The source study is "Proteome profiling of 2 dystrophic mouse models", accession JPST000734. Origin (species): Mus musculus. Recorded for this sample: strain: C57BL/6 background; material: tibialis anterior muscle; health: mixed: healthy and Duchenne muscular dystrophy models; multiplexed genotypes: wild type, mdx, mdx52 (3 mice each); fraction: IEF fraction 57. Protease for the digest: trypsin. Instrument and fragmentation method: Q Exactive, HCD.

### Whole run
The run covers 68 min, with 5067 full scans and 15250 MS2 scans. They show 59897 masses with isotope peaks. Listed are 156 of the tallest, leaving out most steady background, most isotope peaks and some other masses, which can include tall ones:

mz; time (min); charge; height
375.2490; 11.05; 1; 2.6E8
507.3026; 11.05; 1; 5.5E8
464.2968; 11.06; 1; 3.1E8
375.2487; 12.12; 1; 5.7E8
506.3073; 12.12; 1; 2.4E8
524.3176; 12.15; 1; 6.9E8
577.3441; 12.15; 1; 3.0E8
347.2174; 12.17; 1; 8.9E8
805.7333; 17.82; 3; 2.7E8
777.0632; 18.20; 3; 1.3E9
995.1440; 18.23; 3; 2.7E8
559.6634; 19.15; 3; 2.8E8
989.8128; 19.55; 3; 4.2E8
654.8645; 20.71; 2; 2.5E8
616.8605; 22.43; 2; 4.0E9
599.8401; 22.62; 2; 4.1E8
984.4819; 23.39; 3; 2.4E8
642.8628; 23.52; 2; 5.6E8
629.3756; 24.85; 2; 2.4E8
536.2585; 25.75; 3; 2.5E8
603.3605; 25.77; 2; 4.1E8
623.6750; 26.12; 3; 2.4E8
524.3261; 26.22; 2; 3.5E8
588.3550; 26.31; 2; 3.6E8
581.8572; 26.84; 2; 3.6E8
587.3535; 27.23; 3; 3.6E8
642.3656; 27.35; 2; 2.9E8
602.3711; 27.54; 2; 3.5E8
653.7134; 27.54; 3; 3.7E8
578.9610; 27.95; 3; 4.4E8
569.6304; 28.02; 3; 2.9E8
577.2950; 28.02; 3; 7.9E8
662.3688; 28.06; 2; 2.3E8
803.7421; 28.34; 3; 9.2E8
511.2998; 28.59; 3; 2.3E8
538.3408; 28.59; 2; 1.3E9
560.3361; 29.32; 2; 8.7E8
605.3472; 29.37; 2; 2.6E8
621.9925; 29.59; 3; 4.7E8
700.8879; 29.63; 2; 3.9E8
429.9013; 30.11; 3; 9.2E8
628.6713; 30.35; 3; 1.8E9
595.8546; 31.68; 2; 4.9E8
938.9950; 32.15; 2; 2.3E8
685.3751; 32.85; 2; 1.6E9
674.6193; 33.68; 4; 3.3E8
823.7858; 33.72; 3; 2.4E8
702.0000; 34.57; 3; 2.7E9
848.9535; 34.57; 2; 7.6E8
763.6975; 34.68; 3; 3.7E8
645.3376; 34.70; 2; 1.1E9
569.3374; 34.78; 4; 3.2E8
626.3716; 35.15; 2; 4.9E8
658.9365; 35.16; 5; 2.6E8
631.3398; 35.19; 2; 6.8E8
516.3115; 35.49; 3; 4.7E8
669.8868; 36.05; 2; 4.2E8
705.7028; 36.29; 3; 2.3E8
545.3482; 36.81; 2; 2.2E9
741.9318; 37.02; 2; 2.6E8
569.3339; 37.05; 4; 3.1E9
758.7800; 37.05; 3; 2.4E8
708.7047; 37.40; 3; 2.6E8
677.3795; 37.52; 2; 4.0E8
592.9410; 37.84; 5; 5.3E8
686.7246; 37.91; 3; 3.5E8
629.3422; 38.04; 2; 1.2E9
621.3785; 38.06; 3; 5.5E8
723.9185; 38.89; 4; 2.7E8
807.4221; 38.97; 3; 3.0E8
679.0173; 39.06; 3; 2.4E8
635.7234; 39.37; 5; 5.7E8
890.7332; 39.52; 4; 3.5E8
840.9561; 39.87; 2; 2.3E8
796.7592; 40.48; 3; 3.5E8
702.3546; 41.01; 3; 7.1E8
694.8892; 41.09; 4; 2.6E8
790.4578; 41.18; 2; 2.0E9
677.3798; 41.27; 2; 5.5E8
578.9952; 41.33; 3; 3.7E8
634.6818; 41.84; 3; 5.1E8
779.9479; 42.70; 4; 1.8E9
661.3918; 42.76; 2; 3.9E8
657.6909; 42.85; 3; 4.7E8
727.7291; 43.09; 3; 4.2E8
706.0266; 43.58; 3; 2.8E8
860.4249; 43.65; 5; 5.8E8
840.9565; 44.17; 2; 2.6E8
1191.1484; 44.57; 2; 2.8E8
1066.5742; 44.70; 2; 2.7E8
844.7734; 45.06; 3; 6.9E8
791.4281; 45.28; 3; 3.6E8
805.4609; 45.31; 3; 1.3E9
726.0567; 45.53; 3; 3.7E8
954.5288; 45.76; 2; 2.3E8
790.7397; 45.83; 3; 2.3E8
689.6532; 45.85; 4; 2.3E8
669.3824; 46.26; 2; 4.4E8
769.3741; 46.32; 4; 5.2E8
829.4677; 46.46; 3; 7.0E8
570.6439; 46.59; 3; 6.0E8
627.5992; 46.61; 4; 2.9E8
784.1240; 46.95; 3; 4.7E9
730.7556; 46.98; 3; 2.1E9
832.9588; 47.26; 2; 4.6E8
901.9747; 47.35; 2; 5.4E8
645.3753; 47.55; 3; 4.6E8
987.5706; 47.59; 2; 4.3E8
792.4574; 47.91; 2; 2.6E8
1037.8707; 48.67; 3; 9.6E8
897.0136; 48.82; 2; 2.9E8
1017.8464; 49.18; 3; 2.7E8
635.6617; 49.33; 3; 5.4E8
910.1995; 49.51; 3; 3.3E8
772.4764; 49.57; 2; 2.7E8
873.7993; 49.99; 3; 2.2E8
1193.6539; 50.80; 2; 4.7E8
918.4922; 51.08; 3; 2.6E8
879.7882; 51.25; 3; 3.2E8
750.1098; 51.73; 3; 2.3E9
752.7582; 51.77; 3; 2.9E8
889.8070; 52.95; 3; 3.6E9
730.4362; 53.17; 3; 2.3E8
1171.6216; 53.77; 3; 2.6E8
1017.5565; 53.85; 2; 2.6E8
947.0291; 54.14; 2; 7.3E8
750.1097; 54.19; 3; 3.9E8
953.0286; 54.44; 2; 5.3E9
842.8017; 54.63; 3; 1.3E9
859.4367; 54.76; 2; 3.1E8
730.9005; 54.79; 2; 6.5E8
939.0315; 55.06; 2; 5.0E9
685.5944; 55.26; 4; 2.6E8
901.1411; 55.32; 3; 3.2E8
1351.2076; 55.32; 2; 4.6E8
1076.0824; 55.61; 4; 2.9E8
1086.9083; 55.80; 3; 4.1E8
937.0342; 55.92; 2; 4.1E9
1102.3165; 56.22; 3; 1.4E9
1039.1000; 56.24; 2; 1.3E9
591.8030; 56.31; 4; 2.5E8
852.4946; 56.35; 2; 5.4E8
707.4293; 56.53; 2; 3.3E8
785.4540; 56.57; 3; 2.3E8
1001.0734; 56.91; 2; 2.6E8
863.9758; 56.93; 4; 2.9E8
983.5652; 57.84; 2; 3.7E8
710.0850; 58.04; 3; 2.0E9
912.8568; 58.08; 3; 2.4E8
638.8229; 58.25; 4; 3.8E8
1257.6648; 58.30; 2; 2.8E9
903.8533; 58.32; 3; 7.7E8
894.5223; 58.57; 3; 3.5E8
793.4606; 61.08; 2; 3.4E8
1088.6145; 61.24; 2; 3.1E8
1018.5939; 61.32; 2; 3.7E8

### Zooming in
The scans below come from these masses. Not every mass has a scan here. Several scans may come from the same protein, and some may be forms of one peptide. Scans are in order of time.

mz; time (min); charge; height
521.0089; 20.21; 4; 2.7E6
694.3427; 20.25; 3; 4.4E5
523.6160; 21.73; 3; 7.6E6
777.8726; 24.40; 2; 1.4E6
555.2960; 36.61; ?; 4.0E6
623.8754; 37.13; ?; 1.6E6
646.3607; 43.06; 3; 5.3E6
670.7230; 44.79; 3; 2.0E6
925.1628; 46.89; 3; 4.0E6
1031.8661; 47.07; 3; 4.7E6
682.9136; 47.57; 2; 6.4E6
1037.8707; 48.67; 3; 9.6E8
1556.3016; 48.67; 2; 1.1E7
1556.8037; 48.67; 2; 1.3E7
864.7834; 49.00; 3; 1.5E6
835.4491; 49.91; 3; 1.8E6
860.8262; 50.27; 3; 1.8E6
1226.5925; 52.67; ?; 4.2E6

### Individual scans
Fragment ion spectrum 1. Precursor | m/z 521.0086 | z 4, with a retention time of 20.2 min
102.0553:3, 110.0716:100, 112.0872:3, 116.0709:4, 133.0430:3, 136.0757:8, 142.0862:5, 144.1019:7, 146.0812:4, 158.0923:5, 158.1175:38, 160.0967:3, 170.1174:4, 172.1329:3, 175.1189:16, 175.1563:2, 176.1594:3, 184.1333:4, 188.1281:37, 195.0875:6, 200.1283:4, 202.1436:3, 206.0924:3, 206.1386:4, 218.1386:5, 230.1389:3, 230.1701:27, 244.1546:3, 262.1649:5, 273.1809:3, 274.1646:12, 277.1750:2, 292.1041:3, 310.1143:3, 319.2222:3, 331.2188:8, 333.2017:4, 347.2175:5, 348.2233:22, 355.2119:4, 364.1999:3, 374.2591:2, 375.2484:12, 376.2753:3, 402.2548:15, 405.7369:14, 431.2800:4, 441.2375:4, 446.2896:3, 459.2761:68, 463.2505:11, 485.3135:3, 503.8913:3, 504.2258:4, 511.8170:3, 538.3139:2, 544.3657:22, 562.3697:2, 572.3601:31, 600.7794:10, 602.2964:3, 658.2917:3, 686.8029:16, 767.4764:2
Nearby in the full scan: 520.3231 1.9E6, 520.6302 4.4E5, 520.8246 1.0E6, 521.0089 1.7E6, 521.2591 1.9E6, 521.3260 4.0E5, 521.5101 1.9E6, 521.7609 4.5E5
Interpretation: [+229.1629]-TAGIHGDC[+57.0215]DDDK[+229.1629]YR [0.99]
Source protein: Zinc finger protein-like 1 (Zfpl1, Q9DB43)
Marked peaks: 110.07 immonium H, 112.09 immonium R-17, 133.04 immonium C(cam), 136.08 immonium Y, 158.09 y1-17, 175.12 y1, 195.09 HG internal, 230.17 tag ion, 310.11 HGD internal, 331.22 b1, 348.22 y3(2+), 355.21 b5(2+), 374.26 a2, 402.25 b2, 405.74 y4(2+), 431.28 a3, 441.24 b7(2+), 459.28 b3, 463.25 y5(2+), 503.89 y10(3+), 504.23 y10(3+) iso1, 544.37 a4, 572.36 b4, 600.78 y7(2+), 658.29 y8(2+), 686.80 y9(2+)

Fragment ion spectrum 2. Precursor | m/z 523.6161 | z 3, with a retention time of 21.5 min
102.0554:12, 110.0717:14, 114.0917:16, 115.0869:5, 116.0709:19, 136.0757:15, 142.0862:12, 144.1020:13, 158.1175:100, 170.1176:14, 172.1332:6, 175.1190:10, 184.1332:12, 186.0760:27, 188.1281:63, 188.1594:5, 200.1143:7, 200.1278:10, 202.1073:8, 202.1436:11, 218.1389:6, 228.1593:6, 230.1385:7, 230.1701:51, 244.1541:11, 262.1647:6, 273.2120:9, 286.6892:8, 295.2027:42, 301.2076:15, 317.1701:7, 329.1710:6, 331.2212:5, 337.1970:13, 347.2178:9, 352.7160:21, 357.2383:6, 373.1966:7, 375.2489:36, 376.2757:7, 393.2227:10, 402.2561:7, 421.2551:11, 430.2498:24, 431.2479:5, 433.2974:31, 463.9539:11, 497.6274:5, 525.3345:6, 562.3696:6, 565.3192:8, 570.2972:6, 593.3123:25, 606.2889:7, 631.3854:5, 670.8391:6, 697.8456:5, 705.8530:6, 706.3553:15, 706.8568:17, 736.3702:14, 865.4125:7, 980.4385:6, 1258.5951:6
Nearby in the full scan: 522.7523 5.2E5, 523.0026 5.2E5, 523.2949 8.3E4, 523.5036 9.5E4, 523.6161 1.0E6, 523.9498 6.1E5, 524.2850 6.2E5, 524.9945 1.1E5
Interpretation: [+229.1629]-AEYE[+14.0157]EDRGK[+229.1629] [0.85]
Source protein: Nebulin (Neb, A0A571BF58)
Marked peaks: 102.06 immonium E, 136.08 immonium Y, 230.17 tag ion, 273.21 a1, 286.69 y3-17(2+), 295.20 y3(2+), 301.21 b1, 352.72 y4(2+), 376.28 y1, 402.26 a2, 430.25 b2, 433.30 y2, 565.32 a3, 570.30 y7(2+), 593.31 b3, 736.37 b4, 865.41 b5, 980.44 b6

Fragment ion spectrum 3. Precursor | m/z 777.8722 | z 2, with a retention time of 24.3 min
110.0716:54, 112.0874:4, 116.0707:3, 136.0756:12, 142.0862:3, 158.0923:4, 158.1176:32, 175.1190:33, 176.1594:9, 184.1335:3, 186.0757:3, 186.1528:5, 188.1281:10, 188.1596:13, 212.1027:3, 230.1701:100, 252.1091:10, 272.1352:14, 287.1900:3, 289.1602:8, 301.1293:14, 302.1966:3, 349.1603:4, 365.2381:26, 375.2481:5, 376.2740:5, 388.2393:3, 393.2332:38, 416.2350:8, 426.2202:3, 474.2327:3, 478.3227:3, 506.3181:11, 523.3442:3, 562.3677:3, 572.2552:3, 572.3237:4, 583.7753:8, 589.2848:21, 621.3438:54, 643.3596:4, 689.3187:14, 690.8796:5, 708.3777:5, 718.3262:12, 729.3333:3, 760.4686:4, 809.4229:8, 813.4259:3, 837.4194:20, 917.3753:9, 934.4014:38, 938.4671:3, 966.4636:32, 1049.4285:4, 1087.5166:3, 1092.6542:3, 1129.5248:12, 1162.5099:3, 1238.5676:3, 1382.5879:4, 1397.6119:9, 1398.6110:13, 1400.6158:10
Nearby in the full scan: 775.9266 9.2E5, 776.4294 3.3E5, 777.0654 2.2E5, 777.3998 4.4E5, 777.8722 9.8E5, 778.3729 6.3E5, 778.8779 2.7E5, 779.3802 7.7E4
Interpretation: [+229.1629]-YLDSEEYHNR [0.99]
Source protein: Small ribosomal subunit protein mS40 (Mrps18b, Q99N84)
Marked peaks: 110.07 immonium H, 112.09 immonium R-17, 136.08 immonium Y, 158.09 y1-17, 175.12 y1, 230.17 tag ion, 252.11 HN internal, 272.14 y2-17, 289.16 y2, 301.13 YH internal, 365.24 a1, 393.23 b1, 426.22 y3, 478.32 a2, 506.32 b2, 572.26 y4-17, 589.28 y4, 621.34 b3, 708.38 b4, 718.33 y5, 809.42 a5, 837.42 b5, 917.38 y7-17, 934.40 y7, 938.47 a6, 966.46 b6, 1049.43 y8, 1129.52 b7, 1162.51 y9

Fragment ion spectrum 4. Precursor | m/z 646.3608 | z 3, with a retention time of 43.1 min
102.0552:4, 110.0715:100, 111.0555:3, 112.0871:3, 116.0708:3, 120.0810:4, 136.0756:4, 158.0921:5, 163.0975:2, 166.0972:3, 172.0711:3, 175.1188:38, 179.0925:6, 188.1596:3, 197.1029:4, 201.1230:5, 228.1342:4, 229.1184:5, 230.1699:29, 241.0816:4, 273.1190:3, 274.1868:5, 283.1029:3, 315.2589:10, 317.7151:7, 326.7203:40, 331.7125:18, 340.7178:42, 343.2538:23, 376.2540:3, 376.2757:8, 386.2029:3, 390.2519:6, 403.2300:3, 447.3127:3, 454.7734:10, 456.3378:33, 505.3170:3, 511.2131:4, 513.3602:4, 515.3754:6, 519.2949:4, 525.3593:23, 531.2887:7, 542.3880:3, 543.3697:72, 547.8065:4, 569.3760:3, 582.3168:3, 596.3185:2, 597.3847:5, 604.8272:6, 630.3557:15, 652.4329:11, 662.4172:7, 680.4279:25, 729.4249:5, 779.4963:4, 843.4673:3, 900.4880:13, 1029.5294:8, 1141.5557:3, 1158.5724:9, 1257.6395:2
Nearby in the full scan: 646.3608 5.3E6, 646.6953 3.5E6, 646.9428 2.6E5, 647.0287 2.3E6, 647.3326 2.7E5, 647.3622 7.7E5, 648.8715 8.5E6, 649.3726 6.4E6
Interpretation: [+229.1629]-ILSHVEEGNVVQLDR [0.99]
Source protein: Diacylglycerol kinase zeta (Dgkz, Q80UP3)
Marked peaks: 102.06 immonium E, 110.07 immonium H, 112.09 immonium R-17, 158.09 y1-17, 172.07 GN internal, 175.12 y1, 201.12 LS internal, 228.13 VQ internal, 229.12 VE internal, 230.17 tag ion, 273.12 y2-17, 315.26 a1, 331.71 b4-18(2+), 340.72 b4(2+), 343.25 b1, 386.20 y3-17, 390.25 b5(2+), 403.23 y3, 454.77 b6(2+), 456.34 b2, 515.38 a3, 519.29 b7(2+), 525.36 b3-18, 531.29 y4, 543.37 b3, 547.81 b8(2+), 596.32 b9-17(2+), 604.83 b9(2+), 630.36 y5, 652.43 a4, 662.42 b4-18, 680.43 b4, 729.42 y6, 779.50 b5, 843.47 y7, 900.49 y8, 1029.53 y9, 1141.56 y10-17, 1158.57 y10, 1257.64 y11

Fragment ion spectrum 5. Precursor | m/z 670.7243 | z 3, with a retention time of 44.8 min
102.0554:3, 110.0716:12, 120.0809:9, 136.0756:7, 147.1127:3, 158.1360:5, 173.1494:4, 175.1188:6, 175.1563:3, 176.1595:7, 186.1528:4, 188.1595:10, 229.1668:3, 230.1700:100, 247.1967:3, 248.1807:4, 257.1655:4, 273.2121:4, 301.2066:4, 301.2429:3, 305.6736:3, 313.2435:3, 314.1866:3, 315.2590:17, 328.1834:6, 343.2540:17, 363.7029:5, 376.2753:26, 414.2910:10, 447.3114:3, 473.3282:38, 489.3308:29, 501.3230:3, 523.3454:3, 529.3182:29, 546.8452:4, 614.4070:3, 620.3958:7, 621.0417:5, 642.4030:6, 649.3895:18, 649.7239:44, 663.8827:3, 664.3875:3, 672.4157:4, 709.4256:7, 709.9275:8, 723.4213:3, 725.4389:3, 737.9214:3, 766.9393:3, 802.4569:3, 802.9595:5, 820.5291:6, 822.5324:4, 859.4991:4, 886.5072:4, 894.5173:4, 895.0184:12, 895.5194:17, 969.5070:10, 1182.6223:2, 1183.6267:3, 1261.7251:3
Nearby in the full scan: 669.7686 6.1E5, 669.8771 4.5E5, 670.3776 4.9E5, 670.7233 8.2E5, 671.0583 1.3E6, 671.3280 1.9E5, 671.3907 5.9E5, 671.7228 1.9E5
Interpretation: [+229.1629]-IADLM[+15.9949]EDK[+229.1629]FPK[+229.1629] [0.99]
Source protein: Pyrin and HIN domain-containing protein 1-like (Ifi214, Q504N7) (or a close relative)
Marked peaks: 102.06 immonium E, 120.08 immonium F, 230.17 tag ion, 315.26 a1, 343.25 b1, 376.28 y1, 414.29 b2, 473.33 y2, 489.33 y4(2+), 501.32 a3, 529.32 b3, 546.85 y5(2+), 614.41 a4, 620.40 y3, 642.40 b4, 649.39 p-64(3+), 725.44 b5-64, 969.51 b7-64

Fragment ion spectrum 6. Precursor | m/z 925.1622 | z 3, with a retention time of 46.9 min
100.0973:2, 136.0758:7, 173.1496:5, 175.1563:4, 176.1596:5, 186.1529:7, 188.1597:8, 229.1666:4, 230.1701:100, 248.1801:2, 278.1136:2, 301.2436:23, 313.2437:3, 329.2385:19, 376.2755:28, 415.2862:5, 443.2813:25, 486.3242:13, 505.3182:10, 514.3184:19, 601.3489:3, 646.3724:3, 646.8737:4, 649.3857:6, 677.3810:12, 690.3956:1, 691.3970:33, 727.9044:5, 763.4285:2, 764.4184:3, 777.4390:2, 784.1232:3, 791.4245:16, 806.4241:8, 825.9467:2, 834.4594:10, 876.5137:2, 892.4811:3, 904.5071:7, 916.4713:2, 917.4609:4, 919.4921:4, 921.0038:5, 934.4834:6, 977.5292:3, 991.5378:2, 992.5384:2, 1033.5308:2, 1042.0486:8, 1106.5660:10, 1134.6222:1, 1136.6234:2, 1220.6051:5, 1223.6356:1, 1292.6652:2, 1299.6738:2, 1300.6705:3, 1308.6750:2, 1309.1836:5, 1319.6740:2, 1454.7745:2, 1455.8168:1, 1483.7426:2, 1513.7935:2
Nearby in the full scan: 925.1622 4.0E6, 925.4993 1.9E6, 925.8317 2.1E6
Interpretation: [+229.1629]-VNAYNLSDNVYK[+229.1629]QDWEK[+229.1629] [0.99]
Source protein: Nebulin (Neb, A0A571BF58)
Marked peaks: 136.08 immonium Y, 230.17 tag ion, 278.11 YN internal, 301.24 a1, 329.24 b1, 376.28 y1, 415.29 a2, 443.28 b2, 486.32 a3, 505.32 y2, 514.32 b3, 601.35 K[+229.1629]QD internal, 646.37 y6(2+), 646.87 y6(2+) iso1, 649.39 a4, 677.38 b4, 691.40 y3, 727.90 y7(2+), 763.43 a5, 764.42 YK[+229.1629]QD internal, 777.44 y8(2+), 791.42 b5, 806.42 y4, 825.95 y9-17(2+), 834.46 y9(2+), 876.51 a6, 904.51 b6, 916.47 y5-18, 917.46 y5-17, 919.49 p-17(3+), 934.48 y5, 991.54 b7, 992.54 b7 iso1, 1033.53 b14-17(2+), 1042.05 b14(2+), 1106.57 b8, 1220.61 b9, 1319.67 b10

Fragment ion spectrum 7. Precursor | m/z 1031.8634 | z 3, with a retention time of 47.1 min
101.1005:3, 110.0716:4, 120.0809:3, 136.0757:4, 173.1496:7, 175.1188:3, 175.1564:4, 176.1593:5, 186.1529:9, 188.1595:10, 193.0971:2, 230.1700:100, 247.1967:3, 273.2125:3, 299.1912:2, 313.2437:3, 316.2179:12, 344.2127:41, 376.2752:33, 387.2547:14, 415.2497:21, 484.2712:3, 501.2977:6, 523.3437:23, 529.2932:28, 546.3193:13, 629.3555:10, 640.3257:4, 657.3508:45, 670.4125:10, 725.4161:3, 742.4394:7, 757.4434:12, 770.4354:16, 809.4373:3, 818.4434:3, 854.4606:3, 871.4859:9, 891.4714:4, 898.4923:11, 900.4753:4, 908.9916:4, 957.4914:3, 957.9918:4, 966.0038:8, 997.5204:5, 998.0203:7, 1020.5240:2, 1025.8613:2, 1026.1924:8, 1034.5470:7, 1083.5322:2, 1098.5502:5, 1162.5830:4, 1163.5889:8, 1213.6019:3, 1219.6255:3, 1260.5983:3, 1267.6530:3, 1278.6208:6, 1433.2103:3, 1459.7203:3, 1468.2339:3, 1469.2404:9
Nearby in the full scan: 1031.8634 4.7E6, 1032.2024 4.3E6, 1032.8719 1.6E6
Interpretation: no peptide assigned

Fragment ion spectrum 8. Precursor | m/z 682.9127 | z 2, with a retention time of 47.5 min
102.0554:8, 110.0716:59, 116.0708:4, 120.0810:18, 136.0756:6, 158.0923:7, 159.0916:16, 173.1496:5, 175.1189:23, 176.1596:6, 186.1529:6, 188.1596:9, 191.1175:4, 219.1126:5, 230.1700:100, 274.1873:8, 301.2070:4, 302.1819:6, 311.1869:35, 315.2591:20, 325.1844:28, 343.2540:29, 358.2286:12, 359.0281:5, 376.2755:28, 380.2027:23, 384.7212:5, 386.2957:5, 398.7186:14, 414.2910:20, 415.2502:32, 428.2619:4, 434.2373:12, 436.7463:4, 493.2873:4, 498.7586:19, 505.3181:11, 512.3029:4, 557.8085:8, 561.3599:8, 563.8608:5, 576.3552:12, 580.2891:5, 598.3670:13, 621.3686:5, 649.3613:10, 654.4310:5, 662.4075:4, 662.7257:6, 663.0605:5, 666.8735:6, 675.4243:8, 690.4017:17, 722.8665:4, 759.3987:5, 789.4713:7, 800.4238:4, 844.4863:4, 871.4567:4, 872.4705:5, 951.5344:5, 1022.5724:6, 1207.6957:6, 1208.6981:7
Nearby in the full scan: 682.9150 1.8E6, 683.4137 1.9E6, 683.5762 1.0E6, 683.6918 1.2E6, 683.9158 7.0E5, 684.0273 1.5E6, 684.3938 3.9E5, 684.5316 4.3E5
Interpretation: [+229.1629]-LAFEVAEK[+229.1629] [0.99]
Source protein: MICAL-like protein 1 (Micall1, Q8BGT6)
Marked peaks: 102.06 immonium E, 120.08 immonium F, 230.17 tag ion, 315.26 a1, 343.25 b1, 376.28 y1, 386.30 a2, 414.29 b2, 505.32 y2, 561.36 b3, 576.36 y3, 662.41 a4, 675.42 y4, 690.40 b4, 789.47 b5, 951.53 y6, 1022.57 y7

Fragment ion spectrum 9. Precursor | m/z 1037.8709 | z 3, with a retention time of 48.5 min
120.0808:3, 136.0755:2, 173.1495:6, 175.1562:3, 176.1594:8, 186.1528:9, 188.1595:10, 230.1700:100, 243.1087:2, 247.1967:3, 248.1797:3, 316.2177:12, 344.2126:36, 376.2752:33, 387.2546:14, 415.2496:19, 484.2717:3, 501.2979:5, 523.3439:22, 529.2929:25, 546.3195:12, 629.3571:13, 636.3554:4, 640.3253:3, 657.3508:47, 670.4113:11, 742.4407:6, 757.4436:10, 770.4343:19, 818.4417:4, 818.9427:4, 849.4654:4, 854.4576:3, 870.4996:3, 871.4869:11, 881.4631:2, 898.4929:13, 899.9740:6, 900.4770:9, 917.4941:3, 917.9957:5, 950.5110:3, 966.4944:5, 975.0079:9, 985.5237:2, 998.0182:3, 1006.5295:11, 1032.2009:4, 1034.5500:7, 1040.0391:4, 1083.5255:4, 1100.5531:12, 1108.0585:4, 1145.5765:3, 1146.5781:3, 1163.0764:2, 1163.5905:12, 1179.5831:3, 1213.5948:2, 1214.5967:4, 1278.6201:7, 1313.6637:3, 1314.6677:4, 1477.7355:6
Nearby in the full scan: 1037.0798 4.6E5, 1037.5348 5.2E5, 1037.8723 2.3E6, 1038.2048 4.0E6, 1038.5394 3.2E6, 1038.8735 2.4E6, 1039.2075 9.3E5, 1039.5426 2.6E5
Interpretation: [+229.1629]-NANQIQSDNVYK[+229.1629]DEYNSFFK[+229.1629] [0.99]
Source protein: Nebulin (Neb, A0A571BF58)
Marked peaks: 120.08 immonium F, 136.08 immonium Y, 230.17 tag ion, 243.11 NQ internal, 316.22 a1, 344.21 b1, 376.28 y1, 387.25 a2, 415.25 b2, 501.30 a3, 523.34 y2, 529.29 b3, 629.36 a4, 636.36 YK[+229.1629]D internal, 640.33 b4-17, 657.35 b4, 670.41 y3, 742.44 a5, 757.44 y4, 770.43 b5, 818.44 y9(2+), 818.94 y9(2+) iso1, 854.46 y5-17, 870.50 a6, 871.49 y5, 881.46 b6-17, 898.49 b6, 899.97 y10(2+), 900.48 y10(2+) iso1, 917.49 b12(2+), 918.00 b12(2+) iso1, 966.49 b13-17(2+), 975.01 b13(2+), 985.52 b7, 998.02 y12-17(2+), 1006.53 y12(2+), 1032.20 p-17(3+), 1034.55 y6, 1083.53 b8-17, 1100.55 b8, 1145.58 y7-18, 1146.58 y7-18 iso1, 1163.08 y15-17(2+), 1163.59 y7, 1214.60 b9, 1278.62 y8, 1313.66 b10, 1314.67 b10 iso1

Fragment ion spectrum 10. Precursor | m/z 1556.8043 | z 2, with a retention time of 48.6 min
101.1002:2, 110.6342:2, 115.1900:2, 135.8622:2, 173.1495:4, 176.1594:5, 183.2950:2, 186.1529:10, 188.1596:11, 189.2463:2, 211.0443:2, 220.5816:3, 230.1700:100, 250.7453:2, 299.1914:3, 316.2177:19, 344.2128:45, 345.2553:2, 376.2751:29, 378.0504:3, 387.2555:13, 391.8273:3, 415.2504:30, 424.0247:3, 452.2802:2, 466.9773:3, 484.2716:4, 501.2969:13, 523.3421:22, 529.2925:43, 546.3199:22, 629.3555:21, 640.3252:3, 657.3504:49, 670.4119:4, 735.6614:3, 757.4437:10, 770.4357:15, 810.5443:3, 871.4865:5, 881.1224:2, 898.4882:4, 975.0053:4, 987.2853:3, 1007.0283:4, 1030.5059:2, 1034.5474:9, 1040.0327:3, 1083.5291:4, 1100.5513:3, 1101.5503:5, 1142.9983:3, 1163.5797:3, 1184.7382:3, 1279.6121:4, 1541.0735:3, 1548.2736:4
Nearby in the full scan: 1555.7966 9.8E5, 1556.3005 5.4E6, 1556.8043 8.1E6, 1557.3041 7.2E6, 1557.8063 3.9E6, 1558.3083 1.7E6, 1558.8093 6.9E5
Interpretation: [+229.1629]-NANQIQSDNVYK[+229.1629]DEYNSFFK[+229.1629] as its M+1 isotope [0.99]
Source protein: Nebulin (Neb, A0A571BF58)
Marked peaks: 230.17 tag ion, 316.22 a1, 344.21 b1, 376.28 y1, 387.26 a2, 415.25 b2, 501.30 a3, 523.34 y2, 529.29 b3, 629.36 a4, 640.33 b4-17, 657.35 b4, 670.41 y3, 757.44 y4, 770.44 b5, 871.49 y5, 898.49 b6, 975.01 b13(2+), 1034.55 y6, 1083.53 b8-17, 1100.55 b8, 1101.55 b8 iso1

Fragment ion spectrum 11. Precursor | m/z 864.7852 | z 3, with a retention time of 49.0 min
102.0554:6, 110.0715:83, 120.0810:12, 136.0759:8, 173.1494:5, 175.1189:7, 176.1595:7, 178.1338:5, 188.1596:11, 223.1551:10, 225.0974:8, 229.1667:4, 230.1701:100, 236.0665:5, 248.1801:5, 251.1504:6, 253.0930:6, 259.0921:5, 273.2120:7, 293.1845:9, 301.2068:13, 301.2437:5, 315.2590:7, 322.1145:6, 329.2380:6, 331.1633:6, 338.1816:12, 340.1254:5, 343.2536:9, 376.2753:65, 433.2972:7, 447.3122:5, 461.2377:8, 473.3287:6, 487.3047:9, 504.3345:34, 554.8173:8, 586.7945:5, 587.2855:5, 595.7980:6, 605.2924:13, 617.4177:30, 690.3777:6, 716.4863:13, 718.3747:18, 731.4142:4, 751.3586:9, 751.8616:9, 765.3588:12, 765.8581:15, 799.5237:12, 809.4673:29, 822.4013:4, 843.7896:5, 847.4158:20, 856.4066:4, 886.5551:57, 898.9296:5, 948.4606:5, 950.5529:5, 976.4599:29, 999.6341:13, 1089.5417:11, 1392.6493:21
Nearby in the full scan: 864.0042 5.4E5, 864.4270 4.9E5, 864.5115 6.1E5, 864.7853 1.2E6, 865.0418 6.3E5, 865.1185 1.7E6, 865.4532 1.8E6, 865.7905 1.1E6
Interpretation: [+229.1629]-AC[+57.0215]GSIEELTSDHISM[+15.9949]VIQK[+229.1629] [0.99]
Source protein: Sacsin (Sacs, Q9JLC8)
Marked peaks: 102.06 immonium E, 110.07 immonium H, 223.16 HI-28 internal, 225.10 DH-28 internal, 230.17 tag ion, 251.15 HI internal, 253.09 DH internal, 259.09 EE internal, 273.21 a1, 301.21 b1, 322.11 SDH-18 internal, 338.18 HIS internal, 340.13 SDH internal, 376.28 y1, 461.24 b2, 487.30 y2-17, 504.33 y2, 587.29 b4-18, 605.29 b4, 617.42 y3, 690.38 a5, 716.49 y4, 718.37 b5, 765.36 b12(2+), 765.86 b12(2+) iso1, 799.52 y5-64, 847.42 b6, 856.41 b14-18(2+), 886.56 y6-64, 948.46 a7, 950.55 y6, 976.46 b7, 999.63 y7-64, 1089.54 b8, 1392.65 b11

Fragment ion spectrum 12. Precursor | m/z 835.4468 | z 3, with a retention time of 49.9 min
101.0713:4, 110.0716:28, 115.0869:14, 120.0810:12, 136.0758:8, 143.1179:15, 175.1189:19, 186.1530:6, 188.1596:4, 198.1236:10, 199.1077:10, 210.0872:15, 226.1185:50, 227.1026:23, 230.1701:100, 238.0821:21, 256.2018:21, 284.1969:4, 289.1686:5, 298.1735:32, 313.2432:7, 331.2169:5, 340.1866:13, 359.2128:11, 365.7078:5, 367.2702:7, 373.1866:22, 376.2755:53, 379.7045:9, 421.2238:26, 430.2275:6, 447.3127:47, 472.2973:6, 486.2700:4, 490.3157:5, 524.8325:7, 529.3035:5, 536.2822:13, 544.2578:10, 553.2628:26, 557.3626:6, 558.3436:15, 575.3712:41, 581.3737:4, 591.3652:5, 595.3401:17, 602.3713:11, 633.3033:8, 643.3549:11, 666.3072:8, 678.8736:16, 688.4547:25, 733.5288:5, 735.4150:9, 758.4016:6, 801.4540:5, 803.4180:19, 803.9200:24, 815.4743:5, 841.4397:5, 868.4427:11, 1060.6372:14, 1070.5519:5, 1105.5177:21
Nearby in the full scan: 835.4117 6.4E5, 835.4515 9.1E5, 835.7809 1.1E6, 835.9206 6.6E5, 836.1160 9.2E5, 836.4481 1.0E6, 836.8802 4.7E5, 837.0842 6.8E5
Interpretation: [+229.1629]-HK[+100.0160]YTMDPELPQFIQAK[+229.1629] [0.85]
Source protein: Nebulin (Neb, A0A571BF58)
Marked peaks: 101.07 immonium Q, 110.07 immonium H, 120.08 immonium F, 136.08 immonium Y, 198.12 PQ-28 internal, 199.11 PE-28 internal, 226.12 PQ internal, 227.10 PE internal, 230.17 tag ion, 289.17 b2-18(2+), 298.17 b2(2+), 340.19 PEL internal, 373.19 PQF internal, 376.28 y1, 379.70 b3(2+), 421.22 b4-18(2+), 430.23 b4(2+), 447.31 y2, 486.27 LPQF internal, 544.26 b6-18(2+), 553.26 b6(2+), 557.36 y3-18, 558.34 y3-17, 575.37 y3, 595.34 b2, 666.31 b8(2+), 688.45 y4, 758.40 b3, 841.44 b4-18, 1060.64 y7, 1105.52 b6

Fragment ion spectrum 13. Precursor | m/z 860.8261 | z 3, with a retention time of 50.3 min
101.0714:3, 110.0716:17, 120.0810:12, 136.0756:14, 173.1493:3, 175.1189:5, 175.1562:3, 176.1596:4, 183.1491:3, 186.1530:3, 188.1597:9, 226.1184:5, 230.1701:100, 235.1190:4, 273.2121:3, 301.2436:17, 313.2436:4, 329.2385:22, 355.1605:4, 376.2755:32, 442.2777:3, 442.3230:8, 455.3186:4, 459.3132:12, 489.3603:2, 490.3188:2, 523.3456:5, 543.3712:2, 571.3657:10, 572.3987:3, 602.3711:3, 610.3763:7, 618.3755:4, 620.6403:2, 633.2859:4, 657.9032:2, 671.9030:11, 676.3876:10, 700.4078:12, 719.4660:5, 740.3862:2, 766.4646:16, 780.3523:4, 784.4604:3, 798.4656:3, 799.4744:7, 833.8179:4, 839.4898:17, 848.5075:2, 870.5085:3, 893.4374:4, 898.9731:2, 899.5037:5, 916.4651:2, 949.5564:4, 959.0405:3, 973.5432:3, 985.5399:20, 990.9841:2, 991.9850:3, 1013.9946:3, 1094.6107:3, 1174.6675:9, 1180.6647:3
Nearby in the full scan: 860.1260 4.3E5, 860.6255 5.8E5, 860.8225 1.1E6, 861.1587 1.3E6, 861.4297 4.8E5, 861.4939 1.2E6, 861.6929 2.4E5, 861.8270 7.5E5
Interpretation: [+229.1629]-VLEEVADK[+229.1629]PQTEFLM[+15.9949]K[+229.1629] [0.98]
Source protein: Tripartite motif-containing protein 72 (Trim72, Q1XH17)
Marked peaks: 101.07 immonium Q, 120.08 immonium F, 230.17 tag ion, 301.24 a1, 329.24 b1, 376.28 y1, 442.32 b2, 459.31 y2-64, 543.37 a3, 571.37 b3, 572.40 y3-64, 671.90 b8(2+), 700.41 b4, 719.47 y4-64, 766.46 y9-64(2+), 784.46 b10(2+), 798.47 y9(2+), 799.47 b5, 839.49 p-64(3+), 848.51 y5-64, 870.51 b6, 899.50 b12(2+), 949.56 y6-64, 985.54 b7, 1174.67 y8-64

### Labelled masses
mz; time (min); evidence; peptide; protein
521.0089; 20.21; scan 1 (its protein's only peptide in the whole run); [+229.1629]-TAGIHGDC[+57.0215]DDDK[+229.1629]YR; Zfpl1 (rests on one peptide)
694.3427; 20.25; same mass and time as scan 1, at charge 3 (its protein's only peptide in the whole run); [+229.1629]-TAGIHGDC[+57.0215]DDDK[+229.1629]YR; Zfpl1 (rests on one peptide)
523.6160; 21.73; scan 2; [+229.1629]-AEYE[+14.0157]EDRGK[+229.1629]; Neb
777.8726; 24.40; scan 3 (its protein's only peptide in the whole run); [+229.1629]-YLDSEEYHNR; Mrps18b (rests on one peptide)
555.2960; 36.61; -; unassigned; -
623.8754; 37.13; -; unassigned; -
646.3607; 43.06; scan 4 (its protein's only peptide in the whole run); [+229.1629]-ILSHVEEGNVVQLDR; Dgkz (rests on one peptide)
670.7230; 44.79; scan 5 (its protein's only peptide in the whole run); [+229.1629]-IADLM[+15.9949]EDK[+229.1629]FPK[+229.1629]; Ifi214 (or a close relative) (rests on one peptide)
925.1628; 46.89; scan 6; [+229.1629]-VNAYNLSDNVYK[+229.1629]QDWEK[+229.1629]; Neb
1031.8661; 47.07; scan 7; unassigned; -
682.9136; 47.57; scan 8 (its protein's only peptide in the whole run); [+229.1629]-LAFEVAEK[+229.1629]; Micall1 (rests on one peptide)
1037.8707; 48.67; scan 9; [+229.1629]-NANQIQSDNVYK[+229.1629]DEYNSFFK[+229.1629]; Neb
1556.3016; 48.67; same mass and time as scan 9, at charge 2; [+229.1629]-NANQIQSDNVYK[+229.1629]DEYNSFFK[+229.1629]; Neb
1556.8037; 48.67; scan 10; [+229.1629]-NANQIQSDNVYK[+229.1629]DEYNSFFK[+229.1629] as its M+1 isotope; Neb
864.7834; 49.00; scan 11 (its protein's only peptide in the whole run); [+229.1629]-AC[+57.0215]GSIEELTSDHISM[+15.9949]VIQK[+229.1629]; Sacs (rests on one peptide)
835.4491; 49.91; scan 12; [+229.1629]-HK[+100.0160]YTMDPELPQFIQAK[+229.1629]; Neb
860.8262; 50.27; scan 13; [+229.1629]-VLEEVADK[+229.1629]PQTEFLM[+15.9949]K[+229.1629]; Trim72
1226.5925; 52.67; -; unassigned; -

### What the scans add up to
- Scans 2, 6, 9, 10 and 12: 4 peptides of Nebulin (Neb, A0A571BF58). These scans cover residues 455-463, 546-562, 1421-1440 and 1509-1524 of its 7523 residues.